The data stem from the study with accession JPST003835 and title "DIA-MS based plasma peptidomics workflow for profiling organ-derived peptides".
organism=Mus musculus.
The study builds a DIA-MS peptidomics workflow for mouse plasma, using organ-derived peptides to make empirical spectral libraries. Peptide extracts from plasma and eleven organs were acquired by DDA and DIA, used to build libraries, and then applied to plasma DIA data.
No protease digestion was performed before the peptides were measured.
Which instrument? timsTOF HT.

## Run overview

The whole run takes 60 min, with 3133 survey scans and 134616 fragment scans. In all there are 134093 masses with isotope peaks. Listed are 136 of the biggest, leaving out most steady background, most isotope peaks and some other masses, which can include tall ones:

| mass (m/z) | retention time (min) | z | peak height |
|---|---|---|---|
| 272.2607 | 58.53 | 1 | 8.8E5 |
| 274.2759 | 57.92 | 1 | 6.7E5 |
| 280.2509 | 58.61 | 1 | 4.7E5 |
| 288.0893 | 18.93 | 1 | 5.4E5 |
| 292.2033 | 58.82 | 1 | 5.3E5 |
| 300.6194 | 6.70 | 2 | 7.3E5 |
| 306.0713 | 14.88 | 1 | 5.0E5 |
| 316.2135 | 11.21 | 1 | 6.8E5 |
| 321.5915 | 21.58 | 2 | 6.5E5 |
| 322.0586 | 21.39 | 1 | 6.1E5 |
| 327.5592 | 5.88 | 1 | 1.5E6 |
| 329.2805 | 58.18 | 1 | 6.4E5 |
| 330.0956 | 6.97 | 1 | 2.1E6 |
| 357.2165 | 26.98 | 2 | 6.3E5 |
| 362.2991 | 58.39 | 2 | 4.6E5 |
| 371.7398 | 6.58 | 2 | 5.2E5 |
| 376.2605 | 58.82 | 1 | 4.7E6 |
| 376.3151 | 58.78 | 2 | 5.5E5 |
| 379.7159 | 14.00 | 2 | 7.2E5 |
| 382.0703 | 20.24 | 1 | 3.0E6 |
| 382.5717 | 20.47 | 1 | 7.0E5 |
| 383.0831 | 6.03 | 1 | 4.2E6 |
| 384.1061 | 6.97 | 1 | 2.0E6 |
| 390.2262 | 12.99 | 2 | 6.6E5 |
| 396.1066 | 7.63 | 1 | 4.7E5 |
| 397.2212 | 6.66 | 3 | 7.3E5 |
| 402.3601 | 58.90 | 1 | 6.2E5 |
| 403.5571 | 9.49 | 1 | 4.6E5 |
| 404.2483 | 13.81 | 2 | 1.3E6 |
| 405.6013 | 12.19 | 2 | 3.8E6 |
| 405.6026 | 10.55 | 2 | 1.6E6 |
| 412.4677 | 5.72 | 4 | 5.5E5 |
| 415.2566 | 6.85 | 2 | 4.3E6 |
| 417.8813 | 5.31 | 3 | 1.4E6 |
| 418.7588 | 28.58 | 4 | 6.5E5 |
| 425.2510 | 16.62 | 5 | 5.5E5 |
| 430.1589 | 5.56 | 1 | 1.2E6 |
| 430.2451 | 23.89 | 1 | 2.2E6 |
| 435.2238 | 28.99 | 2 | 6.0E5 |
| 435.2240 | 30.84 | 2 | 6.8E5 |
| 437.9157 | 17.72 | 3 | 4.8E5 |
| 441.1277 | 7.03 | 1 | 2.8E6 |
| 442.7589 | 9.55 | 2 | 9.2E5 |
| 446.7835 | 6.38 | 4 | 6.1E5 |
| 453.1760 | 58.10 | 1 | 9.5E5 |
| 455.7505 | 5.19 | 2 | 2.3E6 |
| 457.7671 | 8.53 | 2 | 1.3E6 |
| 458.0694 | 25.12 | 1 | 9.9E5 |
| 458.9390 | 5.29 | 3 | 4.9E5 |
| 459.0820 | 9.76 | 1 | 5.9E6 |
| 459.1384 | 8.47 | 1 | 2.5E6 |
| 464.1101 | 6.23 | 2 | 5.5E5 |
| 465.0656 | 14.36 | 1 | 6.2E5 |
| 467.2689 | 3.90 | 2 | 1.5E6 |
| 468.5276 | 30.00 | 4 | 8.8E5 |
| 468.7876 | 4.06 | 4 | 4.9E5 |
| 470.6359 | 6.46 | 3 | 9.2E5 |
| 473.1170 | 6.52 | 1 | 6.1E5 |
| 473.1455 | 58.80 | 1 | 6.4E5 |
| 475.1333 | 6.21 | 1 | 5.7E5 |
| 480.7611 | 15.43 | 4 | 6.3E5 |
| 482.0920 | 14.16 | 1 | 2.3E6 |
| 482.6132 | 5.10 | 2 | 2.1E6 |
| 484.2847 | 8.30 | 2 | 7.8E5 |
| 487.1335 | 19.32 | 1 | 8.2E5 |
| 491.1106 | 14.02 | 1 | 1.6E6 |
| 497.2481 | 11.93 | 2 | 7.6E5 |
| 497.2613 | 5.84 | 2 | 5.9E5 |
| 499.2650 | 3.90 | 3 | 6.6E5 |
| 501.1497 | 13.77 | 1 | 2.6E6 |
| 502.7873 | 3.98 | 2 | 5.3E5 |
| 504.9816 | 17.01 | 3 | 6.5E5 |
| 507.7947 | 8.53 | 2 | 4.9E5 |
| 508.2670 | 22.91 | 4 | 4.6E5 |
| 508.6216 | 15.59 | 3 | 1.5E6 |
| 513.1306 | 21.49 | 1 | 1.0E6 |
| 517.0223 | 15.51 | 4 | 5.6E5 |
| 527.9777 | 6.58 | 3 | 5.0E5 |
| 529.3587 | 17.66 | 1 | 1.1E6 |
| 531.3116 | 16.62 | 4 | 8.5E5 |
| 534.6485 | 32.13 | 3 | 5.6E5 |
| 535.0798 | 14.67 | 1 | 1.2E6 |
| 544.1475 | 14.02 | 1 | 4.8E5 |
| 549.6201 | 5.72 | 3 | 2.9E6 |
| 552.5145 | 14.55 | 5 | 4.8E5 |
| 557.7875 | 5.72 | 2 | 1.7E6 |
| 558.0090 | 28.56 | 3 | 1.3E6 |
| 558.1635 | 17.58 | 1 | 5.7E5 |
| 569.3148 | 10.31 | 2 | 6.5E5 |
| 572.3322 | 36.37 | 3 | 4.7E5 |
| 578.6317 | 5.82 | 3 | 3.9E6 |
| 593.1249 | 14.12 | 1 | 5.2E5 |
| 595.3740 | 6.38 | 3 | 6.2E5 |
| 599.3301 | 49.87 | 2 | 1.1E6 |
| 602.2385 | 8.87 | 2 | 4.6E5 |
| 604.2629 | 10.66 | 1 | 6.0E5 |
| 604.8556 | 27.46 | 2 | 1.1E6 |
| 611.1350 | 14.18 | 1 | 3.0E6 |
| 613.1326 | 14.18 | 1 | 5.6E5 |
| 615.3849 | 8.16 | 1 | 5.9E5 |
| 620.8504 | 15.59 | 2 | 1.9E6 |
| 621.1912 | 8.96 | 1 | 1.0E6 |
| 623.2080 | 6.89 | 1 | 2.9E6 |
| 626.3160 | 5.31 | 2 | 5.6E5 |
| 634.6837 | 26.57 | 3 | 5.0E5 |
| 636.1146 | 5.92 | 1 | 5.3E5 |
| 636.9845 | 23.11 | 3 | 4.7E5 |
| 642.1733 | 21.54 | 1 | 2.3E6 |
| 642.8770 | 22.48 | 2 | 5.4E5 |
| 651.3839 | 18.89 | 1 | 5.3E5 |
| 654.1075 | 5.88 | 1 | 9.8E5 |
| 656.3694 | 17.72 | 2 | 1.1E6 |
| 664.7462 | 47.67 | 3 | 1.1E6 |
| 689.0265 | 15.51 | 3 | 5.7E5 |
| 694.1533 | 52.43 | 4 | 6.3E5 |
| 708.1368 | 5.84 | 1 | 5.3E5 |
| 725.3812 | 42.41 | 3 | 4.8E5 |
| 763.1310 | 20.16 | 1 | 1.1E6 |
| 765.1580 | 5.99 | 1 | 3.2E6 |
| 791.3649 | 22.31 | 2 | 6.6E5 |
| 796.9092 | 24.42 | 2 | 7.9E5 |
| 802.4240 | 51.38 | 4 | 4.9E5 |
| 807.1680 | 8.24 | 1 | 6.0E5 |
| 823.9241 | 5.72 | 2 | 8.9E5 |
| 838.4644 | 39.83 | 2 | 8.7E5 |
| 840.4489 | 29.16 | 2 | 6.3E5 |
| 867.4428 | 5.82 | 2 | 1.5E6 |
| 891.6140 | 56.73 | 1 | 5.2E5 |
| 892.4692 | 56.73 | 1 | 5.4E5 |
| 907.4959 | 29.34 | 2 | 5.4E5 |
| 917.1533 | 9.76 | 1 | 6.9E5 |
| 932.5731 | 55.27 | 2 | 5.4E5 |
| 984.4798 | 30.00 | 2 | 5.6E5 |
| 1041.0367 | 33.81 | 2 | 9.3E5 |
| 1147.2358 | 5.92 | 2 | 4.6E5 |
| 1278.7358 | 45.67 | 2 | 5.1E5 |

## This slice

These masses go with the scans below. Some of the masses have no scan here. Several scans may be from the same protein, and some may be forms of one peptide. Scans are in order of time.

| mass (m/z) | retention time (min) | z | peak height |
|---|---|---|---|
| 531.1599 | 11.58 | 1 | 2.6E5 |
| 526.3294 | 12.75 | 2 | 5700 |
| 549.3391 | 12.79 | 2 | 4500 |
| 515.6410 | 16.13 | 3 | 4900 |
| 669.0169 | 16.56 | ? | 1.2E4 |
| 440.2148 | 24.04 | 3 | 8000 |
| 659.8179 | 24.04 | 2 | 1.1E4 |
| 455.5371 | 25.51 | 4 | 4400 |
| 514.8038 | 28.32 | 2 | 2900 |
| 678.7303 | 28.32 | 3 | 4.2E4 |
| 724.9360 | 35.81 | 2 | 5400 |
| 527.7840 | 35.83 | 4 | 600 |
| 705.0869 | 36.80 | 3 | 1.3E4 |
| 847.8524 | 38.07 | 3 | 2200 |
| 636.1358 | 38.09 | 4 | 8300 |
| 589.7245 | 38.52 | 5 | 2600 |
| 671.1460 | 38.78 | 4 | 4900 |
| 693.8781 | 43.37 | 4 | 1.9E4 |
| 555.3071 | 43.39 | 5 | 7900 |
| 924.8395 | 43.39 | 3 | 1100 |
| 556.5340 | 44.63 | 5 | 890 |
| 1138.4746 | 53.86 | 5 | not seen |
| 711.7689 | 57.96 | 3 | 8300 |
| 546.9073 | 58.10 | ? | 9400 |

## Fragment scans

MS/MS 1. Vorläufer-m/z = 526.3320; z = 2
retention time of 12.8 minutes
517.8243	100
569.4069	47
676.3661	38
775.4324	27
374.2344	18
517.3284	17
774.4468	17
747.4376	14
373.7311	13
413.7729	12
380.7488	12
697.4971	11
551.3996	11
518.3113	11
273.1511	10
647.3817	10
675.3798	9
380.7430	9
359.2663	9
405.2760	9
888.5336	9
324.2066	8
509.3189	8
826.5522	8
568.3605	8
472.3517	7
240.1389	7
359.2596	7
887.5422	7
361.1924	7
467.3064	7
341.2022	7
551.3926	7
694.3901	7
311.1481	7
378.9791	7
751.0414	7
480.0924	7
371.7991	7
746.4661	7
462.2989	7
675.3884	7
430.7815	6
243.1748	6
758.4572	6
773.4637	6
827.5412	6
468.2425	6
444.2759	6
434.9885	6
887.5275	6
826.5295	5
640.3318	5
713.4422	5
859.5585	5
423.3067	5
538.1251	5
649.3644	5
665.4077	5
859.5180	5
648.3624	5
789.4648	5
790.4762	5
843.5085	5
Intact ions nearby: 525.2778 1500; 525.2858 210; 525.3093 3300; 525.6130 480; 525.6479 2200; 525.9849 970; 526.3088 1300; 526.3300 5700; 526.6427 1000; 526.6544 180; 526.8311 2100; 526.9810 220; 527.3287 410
Possible identities: {"QPEKPIVLK": "99%"}
Matched peaks: 359.2663 y3, 472.3517 y4, 569.4069 y5, 697.4971 y6, 826.5295 y7, 413.7729 y7++, 462.2989 y8++, 243.1748 y2-NH3, 675.3798 b6-H2O, 676.3661 b6-NH3, 774.4468 b7-H2O, 775.4324 b7-NH3, 887.5422 b8-H2O, 888.5336 b8-NH3, 444.2759 b8-H2O++, 517.3284 parent-H2O++, 517.8243 parent-NH3++

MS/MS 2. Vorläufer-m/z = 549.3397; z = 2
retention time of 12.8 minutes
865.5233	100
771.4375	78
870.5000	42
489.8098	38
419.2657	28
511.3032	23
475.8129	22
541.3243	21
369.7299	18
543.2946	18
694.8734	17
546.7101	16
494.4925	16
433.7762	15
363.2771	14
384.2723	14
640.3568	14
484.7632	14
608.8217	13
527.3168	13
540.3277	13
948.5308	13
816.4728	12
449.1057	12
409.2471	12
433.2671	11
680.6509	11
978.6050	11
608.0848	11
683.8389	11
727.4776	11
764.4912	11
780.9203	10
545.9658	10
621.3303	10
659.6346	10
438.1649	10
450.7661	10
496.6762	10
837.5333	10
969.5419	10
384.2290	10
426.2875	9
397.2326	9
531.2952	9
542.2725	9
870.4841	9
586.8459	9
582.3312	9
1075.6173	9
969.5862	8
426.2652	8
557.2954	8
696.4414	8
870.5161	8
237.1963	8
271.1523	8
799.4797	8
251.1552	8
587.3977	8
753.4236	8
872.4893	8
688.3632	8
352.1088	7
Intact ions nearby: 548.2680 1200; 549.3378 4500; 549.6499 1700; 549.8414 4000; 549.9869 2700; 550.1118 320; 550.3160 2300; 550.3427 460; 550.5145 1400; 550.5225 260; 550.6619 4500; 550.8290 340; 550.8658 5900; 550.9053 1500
Possible identities: {"KVVPRDAVIT": "99%"}
Matched peaks: 771.4375 y7, 870.5000 y8, 969.5862 y9, 865.5233 b8, 433.2671 b8++, 978.6050 b9, 489.8098 b9++, 753.4236 y7-H2O, 837.5333 a8, 540.3277 parent-H2O++

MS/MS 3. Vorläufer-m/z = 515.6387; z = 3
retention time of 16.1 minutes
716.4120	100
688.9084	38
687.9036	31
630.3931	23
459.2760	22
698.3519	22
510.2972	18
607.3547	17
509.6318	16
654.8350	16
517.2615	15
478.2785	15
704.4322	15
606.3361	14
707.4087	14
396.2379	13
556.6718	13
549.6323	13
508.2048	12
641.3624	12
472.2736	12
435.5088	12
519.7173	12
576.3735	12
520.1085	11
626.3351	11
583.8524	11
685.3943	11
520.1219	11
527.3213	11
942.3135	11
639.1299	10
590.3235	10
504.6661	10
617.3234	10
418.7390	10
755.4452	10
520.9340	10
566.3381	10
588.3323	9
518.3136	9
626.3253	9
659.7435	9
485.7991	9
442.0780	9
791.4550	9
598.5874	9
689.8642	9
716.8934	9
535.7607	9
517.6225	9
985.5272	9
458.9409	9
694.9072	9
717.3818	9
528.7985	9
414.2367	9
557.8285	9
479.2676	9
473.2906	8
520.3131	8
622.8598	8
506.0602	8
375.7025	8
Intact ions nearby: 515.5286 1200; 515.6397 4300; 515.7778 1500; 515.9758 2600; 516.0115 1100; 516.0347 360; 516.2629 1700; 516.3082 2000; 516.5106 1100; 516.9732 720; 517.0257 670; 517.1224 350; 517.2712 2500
Possible identities: {"LGDKINLSQKKTSL": "99%"}
Matched peaks: 576.3735 y5, 704.4322 y6, 791.4550 y7, 396.2379 y7++, 566.3381 y10++, 630.3931 y11++, 687.9036 y12++, 458.9409 y12+++, 716.4120 y13++, 414.2367 b4, 527.3213 b5, 641.3624 b6, 707.4087 b13++, 557.8285 y10-NH3++, 510.2972 b5-NH3, 509.6318 parent-H2O+++

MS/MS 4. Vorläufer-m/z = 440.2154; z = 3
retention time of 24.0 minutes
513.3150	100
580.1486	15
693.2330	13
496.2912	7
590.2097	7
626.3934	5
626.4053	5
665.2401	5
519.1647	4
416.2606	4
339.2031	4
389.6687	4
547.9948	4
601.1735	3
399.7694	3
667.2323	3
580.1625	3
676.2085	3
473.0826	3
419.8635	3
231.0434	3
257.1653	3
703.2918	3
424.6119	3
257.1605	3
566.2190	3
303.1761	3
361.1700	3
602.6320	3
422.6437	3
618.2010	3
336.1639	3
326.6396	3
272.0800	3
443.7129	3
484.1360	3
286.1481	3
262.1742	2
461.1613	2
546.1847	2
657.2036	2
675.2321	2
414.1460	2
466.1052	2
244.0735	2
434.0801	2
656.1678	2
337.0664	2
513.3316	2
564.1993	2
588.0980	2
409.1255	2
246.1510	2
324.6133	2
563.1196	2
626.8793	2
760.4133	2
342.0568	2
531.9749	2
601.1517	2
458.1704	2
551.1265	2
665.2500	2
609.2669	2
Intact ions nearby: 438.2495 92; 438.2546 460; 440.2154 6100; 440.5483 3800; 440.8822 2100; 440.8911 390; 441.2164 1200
Possible identities: {"SVNADCCIPAGLR": "90%"}
Matched peaks: 416.2606 y4, 513.3150 y5, 257.1605 y5++, 626.3934 y6, 693.2330 b7, 496.2912 y5-NH3, 676.2085 b7-NH3, 665.2401 a7, 339.2031 int. IPAG

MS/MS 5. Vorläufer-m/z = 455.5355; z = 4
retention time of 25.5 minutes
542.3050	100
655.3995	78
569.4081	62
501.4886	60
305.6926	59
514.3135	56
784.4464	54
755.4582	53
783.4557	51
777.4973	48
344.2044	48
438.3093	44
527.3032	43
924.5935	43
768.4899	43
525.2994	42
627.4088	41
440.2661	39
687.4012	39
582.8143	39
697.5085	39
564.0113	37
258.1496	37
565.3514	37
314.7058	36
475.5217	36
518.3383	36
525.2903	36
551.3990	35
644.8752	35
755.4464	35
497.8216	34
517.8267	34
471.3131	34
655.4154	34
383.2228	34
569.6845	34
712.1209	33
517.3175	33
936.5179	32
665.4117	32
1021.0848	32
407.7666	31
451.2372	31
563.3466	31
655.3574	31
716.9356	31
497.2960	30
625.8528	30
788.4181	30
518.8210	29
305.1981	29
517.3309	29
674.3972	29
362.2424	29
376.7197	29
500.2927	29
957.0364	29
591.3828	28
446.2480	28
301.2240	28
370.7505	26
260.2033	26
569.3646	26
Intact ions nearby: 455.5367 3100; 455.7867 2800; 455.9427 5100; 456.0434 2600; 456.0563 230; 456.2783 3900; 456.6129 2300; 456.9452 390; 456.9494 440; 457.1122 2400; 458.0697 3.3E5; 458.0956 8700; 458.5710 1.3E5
Possible identities: {"LSRQGLLQPEKPIVLK": "45%", "LSRQGILQPEKPIVLK": "45%"}
The sequence fits with Ile and with Leu.
Matched peaks (first sequence): 260.2033 y2, 569.4081 y5, 697.5085 y6, 569.3646 y15+++, 542.3050 b5, 655.3995 b6, 768.4899 b7, 497.2960 b9++, 625.8528 b11++, 674.3972 b12++, 517.3175 y9-H2O++, 517.8267 y9-NH3++, 525.2903 b5-NH3, 440.2661 b8-NH3++, 514.3135 a5

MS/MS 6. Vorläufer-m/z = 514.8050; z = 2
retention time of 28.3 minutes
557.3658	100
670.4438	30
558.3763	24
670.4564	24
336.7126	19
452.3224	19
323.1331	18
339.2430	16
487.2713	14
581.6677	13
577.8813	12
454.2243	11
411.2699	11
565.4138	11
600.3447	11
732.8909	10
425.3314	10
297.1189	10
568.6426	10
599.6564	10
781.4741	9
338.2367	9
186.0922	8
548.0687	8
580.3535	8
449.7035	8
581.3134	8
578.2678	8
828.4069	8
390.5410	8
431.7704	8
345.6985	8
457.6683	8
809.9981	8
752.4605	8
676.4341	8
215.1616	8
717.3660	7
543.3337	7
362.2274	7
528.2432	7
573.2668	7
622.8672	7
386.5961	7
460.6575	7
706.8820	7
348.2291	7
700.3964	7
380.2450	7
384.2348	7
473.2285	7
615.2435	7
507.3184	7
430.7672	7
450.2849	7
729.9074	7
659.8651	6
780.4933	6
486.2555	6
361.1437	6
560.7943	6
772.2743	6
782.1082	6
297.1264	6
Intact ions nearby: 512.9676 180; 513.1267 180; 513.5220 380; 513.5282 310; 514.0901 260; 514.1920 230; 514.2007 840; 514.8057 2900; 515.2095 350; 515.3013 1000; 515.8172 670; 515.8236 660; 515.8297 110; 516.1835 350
Possible identities: {"ETQIPLKLS": "90%"}
Matched peaks: 557.3658 y5, 670.4438 y6, 450.2849 y8++, 780.4933 y7-H2O, 781.4741 y7-NH3, 454.2243 b4-H2O, 452.3224 int. IPLK

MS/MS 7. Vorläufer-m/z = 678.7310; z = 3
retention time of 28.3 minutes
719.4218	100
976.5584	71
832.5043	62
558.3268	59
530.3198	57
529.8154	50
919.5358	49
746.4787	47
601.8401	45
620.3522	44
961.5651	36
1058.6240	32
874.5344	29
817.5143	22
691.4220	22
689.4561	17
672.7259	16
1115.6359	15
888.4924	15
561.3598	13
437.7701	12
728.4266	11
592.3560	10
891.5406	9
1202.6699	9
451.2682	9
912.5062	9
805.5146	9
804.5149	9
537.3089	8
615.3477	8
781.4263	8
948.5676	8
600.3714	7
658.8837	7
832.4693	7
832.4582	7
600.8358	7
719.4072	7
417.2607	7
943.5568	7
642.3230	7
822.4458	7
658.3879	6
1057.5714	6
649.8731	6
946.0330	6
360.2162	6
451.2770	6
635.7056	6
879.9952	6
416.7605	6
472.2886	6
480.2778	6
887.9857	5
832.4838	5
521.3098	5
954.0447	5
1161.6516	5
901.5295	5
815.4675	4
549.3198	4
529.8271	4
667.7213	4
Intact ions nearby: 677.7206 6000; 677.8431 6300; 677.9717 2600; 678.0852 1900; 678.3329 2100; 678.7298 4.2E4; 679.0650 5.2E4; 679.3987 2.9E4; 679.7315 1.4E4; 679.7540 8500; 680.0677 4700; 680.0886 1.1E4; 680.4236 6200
Possible identities: {"[Acetyl]-AGPRPVVLSGPSGAGKSTLLK": "99%"}
Matched peaks: 561.3598 y5, 689.4561 y6, 746.4787 y7, 817.5143 y8, 874.5344 y9, 437.7701 y9++, 961.5651 y10, 1058.6240 y11, 529.8154 y11++, 1115.6359 y12, 558.3268 y12++, 1202.6699 y13, 601.8401 y13++, 658.3879 y14++, 620.3522 b6, 719.4218 b7, 360.2162 b7++, 832.5043 b8, 416.7605 b8++, 919.5358 b9, 976.5584 b10, 537.3089 b11++, 887.9857 b19++, 943.5568 y10-H2O, 472.2886 y10-H2O++, 549.3198 y12-H2O++, 649.8731 y14-NH3++, 815.4675 b8-NH3, 901.5295 b9-H2O, 451.2682 b9-H2O++, 822.4458 b18-H2O++, 592.3560 a6, 691.4220 a7, 804.5149 a8, 891.5406 a9, 948.5676 a10, 672.7259 parent-H2O+++, 530.3198 y11++ isotope, 658.8837 y14++ isotope, 805.5146 a8 isotope

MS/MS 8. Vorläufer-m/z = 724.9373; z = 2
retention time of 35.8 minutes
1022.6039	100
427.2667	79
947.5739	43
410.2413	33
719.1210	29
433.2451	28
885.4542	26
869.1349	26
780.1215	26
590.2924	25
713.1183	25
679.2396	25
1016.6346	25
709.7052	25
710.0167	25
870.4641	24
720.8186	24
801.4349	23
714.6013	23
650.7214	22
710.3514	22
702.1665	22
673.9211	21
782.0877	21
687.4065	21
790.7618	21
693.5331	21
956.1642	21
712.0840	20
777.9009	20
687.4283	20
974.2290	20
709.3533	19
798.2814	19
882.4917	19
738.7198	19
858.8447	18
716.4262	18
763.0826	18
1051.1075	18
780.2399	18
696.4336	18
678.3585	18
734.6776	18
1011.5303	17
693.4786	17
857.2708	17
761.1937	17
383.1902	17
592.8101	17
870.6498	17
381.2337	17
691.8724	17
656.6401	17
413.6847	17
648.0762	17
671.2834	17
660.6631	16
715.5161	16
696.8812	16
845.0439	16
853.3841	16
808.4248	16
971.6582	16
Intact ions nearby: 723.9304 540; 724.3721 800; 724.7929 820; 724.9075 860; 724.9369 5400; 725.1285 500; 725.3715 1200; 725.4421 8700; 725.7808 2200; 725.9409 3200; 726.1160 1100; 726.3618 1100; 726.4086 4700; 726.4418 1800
Possible identities: {"KQGIPGPKPLPFLG": "60%", "none of these": "40%"}
Matched peaks: 433.2451 y4, 1022.6039 y10, 427.2667 b4, 1016.6346 b10, 410.2413 b4-NH3, 716.4262 parent-NH3++

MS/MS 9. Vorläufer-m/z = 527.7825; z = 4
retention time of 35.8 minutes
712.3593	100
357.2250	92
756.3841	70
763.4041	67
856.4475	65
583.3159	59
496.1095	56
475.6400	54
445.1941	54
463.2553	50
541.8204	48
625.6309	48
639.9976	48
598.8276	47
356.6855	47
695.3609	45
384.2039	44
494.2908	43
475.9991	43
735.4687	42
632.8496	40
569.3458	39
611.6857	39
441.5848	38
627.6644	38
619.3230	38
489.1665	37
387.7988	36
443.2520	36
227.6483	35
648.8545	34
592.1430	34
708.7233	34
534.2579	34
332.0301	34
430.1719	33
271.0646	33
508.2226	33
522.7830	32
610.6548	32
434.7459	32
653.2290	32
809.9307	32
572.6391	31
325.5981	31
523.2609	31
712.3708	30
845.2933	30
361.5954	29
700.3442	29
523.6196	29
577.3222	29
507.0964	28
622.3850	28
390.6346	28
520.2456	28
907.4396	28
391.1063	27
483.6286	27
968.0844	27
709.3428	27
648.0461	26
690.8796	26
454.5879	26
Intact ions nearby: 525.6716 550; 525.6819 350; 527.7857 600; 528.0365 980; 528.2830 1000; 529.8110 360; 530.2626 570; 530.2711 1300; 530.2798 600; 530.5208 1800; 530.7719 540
Possible identities: {"RSLPEETVDLIVHHTSFK": "90%"}
Matched peaks: 619.3230 y5, 756.3841 y6, 598.8276 y10++, 763.4041 y13++, 357.2250 b3, 583.3159 b5, 712.3593 b6, 356.6855 b6++, 445.1941 int. ETVD

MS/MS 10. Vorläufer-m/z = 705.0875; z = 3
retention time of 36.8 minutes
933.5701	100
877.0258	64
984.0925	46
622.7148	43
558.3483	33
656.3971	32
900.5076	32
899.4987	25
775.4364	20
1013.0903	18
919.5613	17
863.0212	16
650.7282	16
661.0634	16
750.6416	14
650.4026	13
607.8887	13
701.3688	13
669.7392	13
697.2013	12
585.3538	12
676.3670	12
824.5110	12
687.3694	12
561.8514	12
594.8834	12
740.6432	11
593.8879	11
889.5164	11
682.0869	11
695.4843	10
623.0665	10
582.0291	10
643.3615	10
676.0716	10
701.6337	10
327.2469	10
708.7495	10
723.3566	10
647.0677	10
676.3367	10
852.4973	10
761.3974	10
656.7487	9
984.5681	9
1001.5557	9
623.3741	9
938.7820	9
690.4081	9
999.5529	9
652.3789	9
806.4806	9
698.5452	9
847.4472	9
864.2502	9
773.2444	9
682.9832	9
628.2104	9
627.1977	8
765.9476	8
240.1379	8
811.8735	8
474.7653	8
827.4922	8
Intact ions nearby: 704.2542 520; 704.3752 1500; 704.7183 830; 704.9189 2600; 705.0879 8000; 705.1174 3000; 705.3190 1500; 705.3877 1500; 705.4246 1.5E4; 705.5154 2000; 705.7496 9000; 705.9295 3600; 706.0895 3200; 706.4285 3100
Possible identities: {"[Gln->pyro-Glu]-QPEKPIVLKVVPRDAVITGA": "99%"}
Matched peaks: 899.4987 y9, 824.5110 y16++, 676.3670 b6, 775.4364 b7, 558.3483 b10++, 607.8887 b11++, 827.4922 b15++, 877.0258 b16++, 933.5701 b17++, 984.0925 b18++, 652.3789 int. PRDAVI

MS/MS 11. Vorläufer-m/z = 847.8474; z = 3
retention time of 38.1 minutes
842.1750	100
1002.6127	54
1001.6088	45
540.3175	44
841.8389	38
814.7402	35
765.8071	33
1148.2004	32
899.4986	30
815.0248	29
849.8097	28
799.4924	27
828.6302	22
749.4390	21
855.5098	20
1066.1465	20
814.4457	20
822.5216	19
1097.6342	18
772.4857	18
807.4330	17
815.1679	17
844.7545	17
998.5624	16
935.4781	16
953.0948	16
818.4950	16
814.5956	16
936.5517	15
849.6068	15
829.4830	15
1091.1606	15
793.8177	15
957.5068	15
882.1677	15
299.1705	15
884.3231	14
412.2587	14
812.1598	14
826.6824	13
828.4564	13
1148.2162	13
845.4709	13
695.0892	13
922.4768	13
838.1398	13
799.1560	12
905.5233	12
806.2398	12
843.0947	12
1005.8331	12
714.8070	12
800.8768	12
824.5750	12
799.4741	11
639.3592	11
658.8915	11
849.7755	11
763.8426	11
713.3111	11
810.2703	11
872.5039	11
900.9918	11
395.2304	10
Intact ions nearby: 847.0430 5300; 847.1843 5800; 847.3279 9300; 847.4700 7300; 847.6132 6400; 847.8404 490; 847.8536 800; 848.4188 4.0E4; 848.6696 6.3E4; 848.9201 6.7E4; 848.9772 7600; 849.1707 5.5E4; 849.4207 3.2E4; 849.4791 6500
Possible identities: {"QGLLQPEKPIVLKVVPRDAVITGA": "45%", "QGILQPEKPIVLKVVPRDAVITGA": "45%"}
The sequence fits with Ile and with Leu.
Matched peaks (first sequence): 899.4986 y9, 998.5624 y10, 1097.6342 y11, 953.0948 y18++, 1001.6088 y19++, 299.1705 b3, 412.2587 b4, 540.3175 b5, 658.8915 b12++, 772.4857 b14++, 1091.1606 b20++, 395.2304 b4-NH3, 841.8389 parent-H2O+++, 842.1750 parent-NH3+++

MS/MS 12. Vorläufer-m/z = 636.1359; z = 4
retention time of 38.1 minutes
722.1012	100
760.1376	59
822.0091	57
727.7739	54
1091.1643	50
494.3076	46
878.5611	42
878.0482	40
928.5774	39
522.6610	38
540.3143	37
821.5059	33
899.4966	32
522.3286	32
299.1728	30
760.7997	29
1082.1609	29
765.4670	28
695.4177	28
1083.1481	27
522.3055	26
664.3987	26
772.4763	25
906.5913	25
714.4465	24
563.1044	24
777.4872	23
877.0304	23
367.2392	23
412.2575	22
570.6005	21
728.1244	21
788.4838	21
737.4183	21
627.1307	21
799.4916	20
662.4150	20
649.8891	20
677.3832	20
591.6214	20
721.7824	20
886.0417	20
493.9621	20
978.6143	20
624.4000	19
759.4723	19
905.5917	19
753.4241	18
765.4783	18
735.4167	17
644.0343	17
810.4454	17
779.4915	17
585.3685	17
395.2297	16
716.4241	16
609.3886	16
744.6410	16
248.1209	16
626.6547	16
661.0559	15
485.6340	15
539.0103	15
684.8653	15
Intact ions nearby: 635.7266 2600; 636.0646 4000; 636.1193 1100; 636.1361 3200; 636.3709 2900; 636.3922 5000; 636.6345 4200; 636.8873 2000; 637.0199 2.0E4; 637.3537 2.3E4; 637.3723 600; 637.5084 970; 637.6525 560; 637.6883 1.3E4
Possible identities: {"QGLLQPEKPIVLKVVPRDAVITGA": "45%", "QGILQPEKPIVLKVVPRDAVITGA": "45%"}
The sequence fits with Ile and with Leu.
Matched peaks (first sequence): 248.1209 y3, 899.4966 y9, 299.1728 b3, 412.2575 b4, 540.3143 b5, 772.4763 b14++, 822.0091 b15++, 1091.1643 b20++, 727.7739 b20+++, 765.4670 b21+++, 395.2297 b4-NH3, 522.3055 b5-H2O, 649.8891 b12-H2O++, 714.4465 b13-NH3++, 1082.1609 b20-H2O++, 664.3987 int. PEKPIV

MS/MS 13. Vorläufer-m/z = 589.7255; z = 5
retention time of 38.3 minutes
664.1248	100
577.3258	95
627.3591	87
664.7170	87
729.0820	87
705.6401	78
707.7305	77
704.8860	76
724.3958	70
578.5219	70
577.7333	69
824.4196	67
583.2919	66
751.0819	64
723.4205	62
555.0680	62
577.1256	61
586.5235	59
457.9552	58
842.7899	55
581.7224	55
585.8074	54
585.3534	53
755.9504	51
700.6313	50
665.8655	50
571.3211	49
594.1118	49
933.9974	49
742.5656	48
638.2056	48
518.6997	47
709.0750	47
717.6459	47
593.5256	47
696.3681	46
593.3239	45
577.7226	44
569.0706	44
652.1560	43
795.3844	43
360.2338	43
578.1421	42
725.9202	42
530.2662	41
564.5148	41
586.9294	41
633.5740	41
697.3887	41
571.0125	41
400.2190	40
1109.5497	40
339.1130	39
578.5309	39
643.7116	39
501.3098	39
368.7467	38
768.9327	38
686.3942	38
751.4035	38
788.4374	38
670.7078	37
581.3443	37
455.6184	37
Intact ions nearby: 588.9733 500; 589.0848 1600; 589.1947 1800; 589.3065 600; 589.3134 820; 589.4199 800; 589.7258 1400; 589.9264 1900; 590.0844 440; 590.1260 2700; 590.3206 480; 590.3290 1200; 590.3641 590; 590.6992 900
Possible identities: {"GAYKYIQELWRKKQSDVM[Oxidation]RFLLR": "90%"}
Matched peaks: 664.7170 y15+++, 707.7305 y16+++, 583.2919 b5, 696.3681 b6, 824.4196 b7, 704.8860 b11++, 768.9327 b12++

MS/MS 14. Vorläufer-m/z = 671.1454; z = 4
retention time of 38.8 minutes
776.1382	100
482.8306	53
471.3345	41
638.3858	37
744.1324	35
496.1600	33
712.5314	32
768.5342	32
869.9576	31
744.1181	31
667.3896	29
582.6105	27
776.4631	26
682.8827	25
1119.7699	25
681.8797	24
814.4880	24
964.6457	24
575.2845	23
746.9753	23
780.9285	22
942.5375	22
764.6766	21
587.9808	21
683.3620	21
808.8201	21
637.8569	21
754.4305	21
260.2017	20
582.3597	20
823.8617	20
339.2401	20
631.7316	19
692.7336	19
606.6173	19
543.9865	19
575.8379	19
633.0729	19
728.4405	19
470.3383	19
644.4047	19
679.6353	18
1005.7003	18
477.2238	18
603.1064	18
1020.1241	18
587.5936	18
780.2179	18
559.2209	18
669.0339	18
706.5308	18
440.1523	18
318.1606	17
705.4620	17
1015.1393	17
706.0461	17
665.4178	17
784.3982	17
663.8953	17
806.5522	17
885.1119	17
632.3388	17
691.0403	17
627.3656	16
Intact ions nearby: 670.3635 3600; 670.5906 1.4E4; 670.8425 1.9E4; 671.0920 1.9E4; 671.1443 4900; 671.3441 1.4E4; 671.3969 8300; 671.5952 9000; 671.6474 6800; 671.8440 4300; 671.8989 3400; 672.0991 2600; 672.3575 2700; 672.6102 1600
Possible identities: {"[Acetyl]-AQNPSNMEPLRKPLVPVKGIPLIK": "90%"}
Matched peaks: 260.2017 y2, 470.3383 y4, 768.5342 y7, 964.6457 y9, 482.8306 y9++, 633.0729 y17+++, 776.1382 y21+++, 582.3597 y21++++, 582.6105 y21++++ isotope

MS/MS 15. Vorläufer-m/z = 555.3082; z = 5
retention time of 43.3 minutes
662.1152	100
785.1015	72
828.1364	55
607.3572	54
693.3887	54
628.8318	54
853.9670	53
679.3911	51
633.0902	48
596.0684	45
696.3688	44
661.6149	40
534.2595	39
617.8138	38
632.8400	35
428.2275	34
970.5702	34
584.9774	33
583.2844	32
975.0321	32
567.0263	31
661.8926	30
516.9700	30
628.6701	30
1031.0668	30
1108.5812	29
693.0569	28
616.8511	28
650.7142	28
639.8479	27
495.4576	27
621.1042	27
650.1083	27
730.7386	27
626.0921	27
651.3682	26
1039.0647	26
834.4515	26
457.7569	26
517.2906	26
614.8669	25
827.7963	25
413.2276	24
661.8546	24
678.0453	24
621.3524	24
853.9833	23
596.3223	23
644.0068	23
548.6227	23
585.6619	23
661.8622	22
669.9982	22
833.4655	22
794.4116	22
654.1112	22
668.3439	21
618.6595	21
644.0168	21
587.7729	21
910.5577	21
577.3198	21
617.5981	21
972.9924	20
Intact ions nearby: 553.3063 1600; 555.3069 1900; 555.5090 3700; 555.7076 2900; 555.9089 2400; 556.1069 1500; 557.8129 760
Relative to scan 13, the neutral mass is about 172.09 Da lighter. Shared peaks include that scan's b5 and b6. Shifted by that mass, divided by the ion's charge: scan 13's y15+++ to 607.3572 (y14+++ here).
Possible identities: {"GAYKYIQELWRKKQSDVMRFLL": "90%"}
Matched peaks: 679.3911 y5, 1108.5812 y9, 853.9833 y13++, 607.3572 y14+++, 975.0321 y15++, 1039.0647 y16++, 693.0569 y16+++, 730.7386 y17+++, 785.1015 y18+++, 827.7963 y19+++, 583.2844 b5, 696.3688 b6, 794.4116 b19+++, 617.8138 b10-H2O++, 693.3887 y16+++ isotope, 828.1364 y19+++ isotope

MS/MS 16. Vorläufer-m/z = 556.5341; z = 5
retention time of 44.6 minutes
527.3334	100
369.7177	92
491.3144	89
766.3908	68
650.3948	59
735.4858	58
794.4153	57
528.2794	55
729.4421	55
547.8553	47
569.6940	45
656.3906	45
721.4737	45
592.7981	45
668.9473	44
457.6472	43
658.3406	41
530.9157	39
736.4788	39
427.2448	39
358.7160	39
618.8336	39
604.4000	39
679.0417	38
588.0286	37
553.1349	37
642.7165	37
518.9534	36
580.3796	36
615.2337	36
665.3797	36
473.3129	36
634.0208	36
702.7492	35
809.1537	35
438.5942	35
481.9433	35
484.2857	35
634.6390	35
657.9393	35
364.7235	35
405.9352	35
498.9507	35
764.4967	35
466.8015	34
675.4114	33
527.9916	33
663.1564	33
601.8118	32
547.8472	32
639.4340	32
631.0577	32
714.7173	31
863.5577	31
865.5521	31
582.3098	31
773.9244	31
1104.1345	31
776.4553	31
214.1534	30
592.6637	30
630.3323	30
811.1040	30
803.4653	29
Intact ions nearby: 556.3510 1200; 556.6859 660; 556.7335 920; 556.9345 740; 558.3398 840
Possible identities: {"[Acetyl]-SLRKQTPSDFLKQIIGRPVVVKLN": "90%"}
Matched peaks: 473.3129 y4, 491.3144 y9++, 547.8553 y10++, 604.4000 y11++, 642.7165 y17+++, 527.3334 b4, 427.2448 b7++, 528.2794 b9++, 601.8118 b10++, 481.9433 b12+++, 1104.1345 b19++, 369.7177 b6-H2O++, 592.7981 b10-H2O++, 553.1349 parent-NH3^5

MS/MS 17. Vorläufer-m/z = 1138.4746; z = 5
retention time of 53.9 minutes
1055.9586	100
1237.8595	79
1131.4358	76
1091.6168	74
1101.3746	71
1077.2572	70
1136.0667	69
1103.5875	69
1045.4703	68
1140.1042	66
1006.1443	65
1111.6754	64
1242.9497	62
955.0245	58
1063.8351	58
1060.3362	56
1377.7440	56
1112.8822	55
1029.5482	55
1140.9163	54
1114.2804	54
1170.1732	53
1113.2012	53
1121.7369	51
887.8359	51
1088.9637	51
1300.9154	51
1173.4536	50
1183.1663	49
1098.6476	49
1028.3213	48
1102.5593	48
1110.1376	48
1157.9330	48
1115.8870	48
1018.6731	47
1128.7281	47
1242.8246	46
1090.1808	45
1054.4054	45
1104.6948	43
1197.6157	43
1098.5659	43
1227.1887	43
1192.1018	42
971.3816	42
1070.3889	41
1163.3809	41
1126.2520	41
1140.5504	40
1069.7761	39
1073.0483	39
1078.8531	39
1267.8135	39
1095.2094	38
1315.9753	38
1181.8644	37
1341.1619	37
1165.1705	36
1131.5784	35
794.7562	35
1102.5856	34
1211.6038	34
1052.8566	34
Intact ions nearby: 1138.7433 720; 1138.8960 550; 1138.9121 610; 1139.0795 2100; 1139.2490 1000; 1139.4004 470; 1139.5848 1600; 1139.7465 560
Possible identities: none found

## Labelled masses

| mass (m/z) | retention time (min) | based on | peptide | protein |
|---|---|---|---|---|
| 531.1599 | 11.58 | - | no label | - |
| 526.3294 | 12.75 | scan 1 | QPEKPIVLK | Cyp3a11 (or a close relative) |
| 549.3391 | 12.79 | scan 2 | KVVPRDAVIT | Cyp3a11 (or a close relative) |
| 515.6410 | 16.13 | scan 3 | LGDKINLSQKKTSL | Copb1 |
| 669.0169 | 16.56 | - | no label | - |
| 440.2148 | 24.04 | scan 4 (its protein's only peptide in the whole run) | SVNADCCIPAGLR | Prdm13 (rests on one peptide) |
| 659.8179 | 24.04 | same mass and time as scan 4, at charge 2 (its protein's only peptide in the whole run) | SVNADCCIPAGLR | Prdm13 (rests on one peptide) |
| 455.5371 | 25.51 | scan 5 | LSRQGLLQPEKPIVLK (I or L uncertain) | Cyp3a11 (or a close relative) |
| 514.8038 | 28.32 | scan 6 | ETQIPLKLS | Cyp3a11 (or a close relative) |
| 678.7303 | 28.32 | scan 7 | [Acetyl]-AGPRPVVLSGPSGAGKSTLLK | Guk1 |
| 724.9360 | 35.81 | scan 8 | KQGIPGPKPLPFLG (uncertain) | Cyp3a11 (or a close relative), if the peptide is right |
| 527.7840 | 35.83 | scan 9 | RSLPEETVDLIVHHTSFK | Sulfotransferase (Q9R1S5) |
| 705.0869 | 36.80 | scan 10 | [Gln->pyro-Glu]-QPEKPIVLKVVPRDAVITGA | Cyp3a11 |
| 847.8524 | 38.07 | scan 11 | QGLLQPEKPIVLKVVPRDAVITGA (I or L uncertain) | Cyp3a11 |
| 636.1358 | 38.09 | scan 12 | QGLLQPEKPIVLKVVPRDAVITGA (I or L uncertain) | Cyp3a11 |
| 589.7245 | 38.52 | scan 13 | GAYKYIQELWRKKQSDVM[Oxidation]RFLLR | Rpl15 |
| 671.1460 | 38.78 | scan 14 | [Acetyl]-AQNPSNMEPLRKPLVPVKGIPLIK | Sulfotransferase (Q9R1S5) |
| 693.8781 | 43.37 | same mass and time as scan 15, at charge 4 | GAYKYIQELWRKKQSDVMRFLL | Rpl15 |
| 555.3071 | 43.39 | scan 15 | GAYKYIQELWRKKQSDVMRFLL | Rpl15 |
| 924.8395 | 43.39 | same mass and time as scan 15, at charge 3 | GAYKYIQELWRKKQSDVMRFLL | Rpl15 |
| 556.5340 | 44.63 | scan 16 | [Acetyl]-SLRKQTPSDFLKQIIGRPVVVKLN | Lsm6 |
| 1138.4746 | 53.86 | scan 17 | no label | - |
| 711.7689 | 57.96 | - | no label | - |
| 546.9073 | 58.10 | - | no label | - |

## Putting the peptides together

- Scans 1, 2, 5, 6, 10, 11 and 12: 6 peptides of Cytochrome P450 3A11 (Cyp3a11, Q64459). These scans cover residues 471-504 of its 504 residues. 4 of the peptides could also come from a close relative. Scan 8 may belong here too.
- Scans 9 and 14: 2 peptides of Sulfotransferase (Q9R1S5). These scans cover residues 2-25 and 216-233 of its 298 residues.
- Scans 13 and 15: 2 peptides of Large ribosomal subunit protein eL15 (Rpl15, Q9CZM2). These scans cover residues 2-24 of its 204 residues.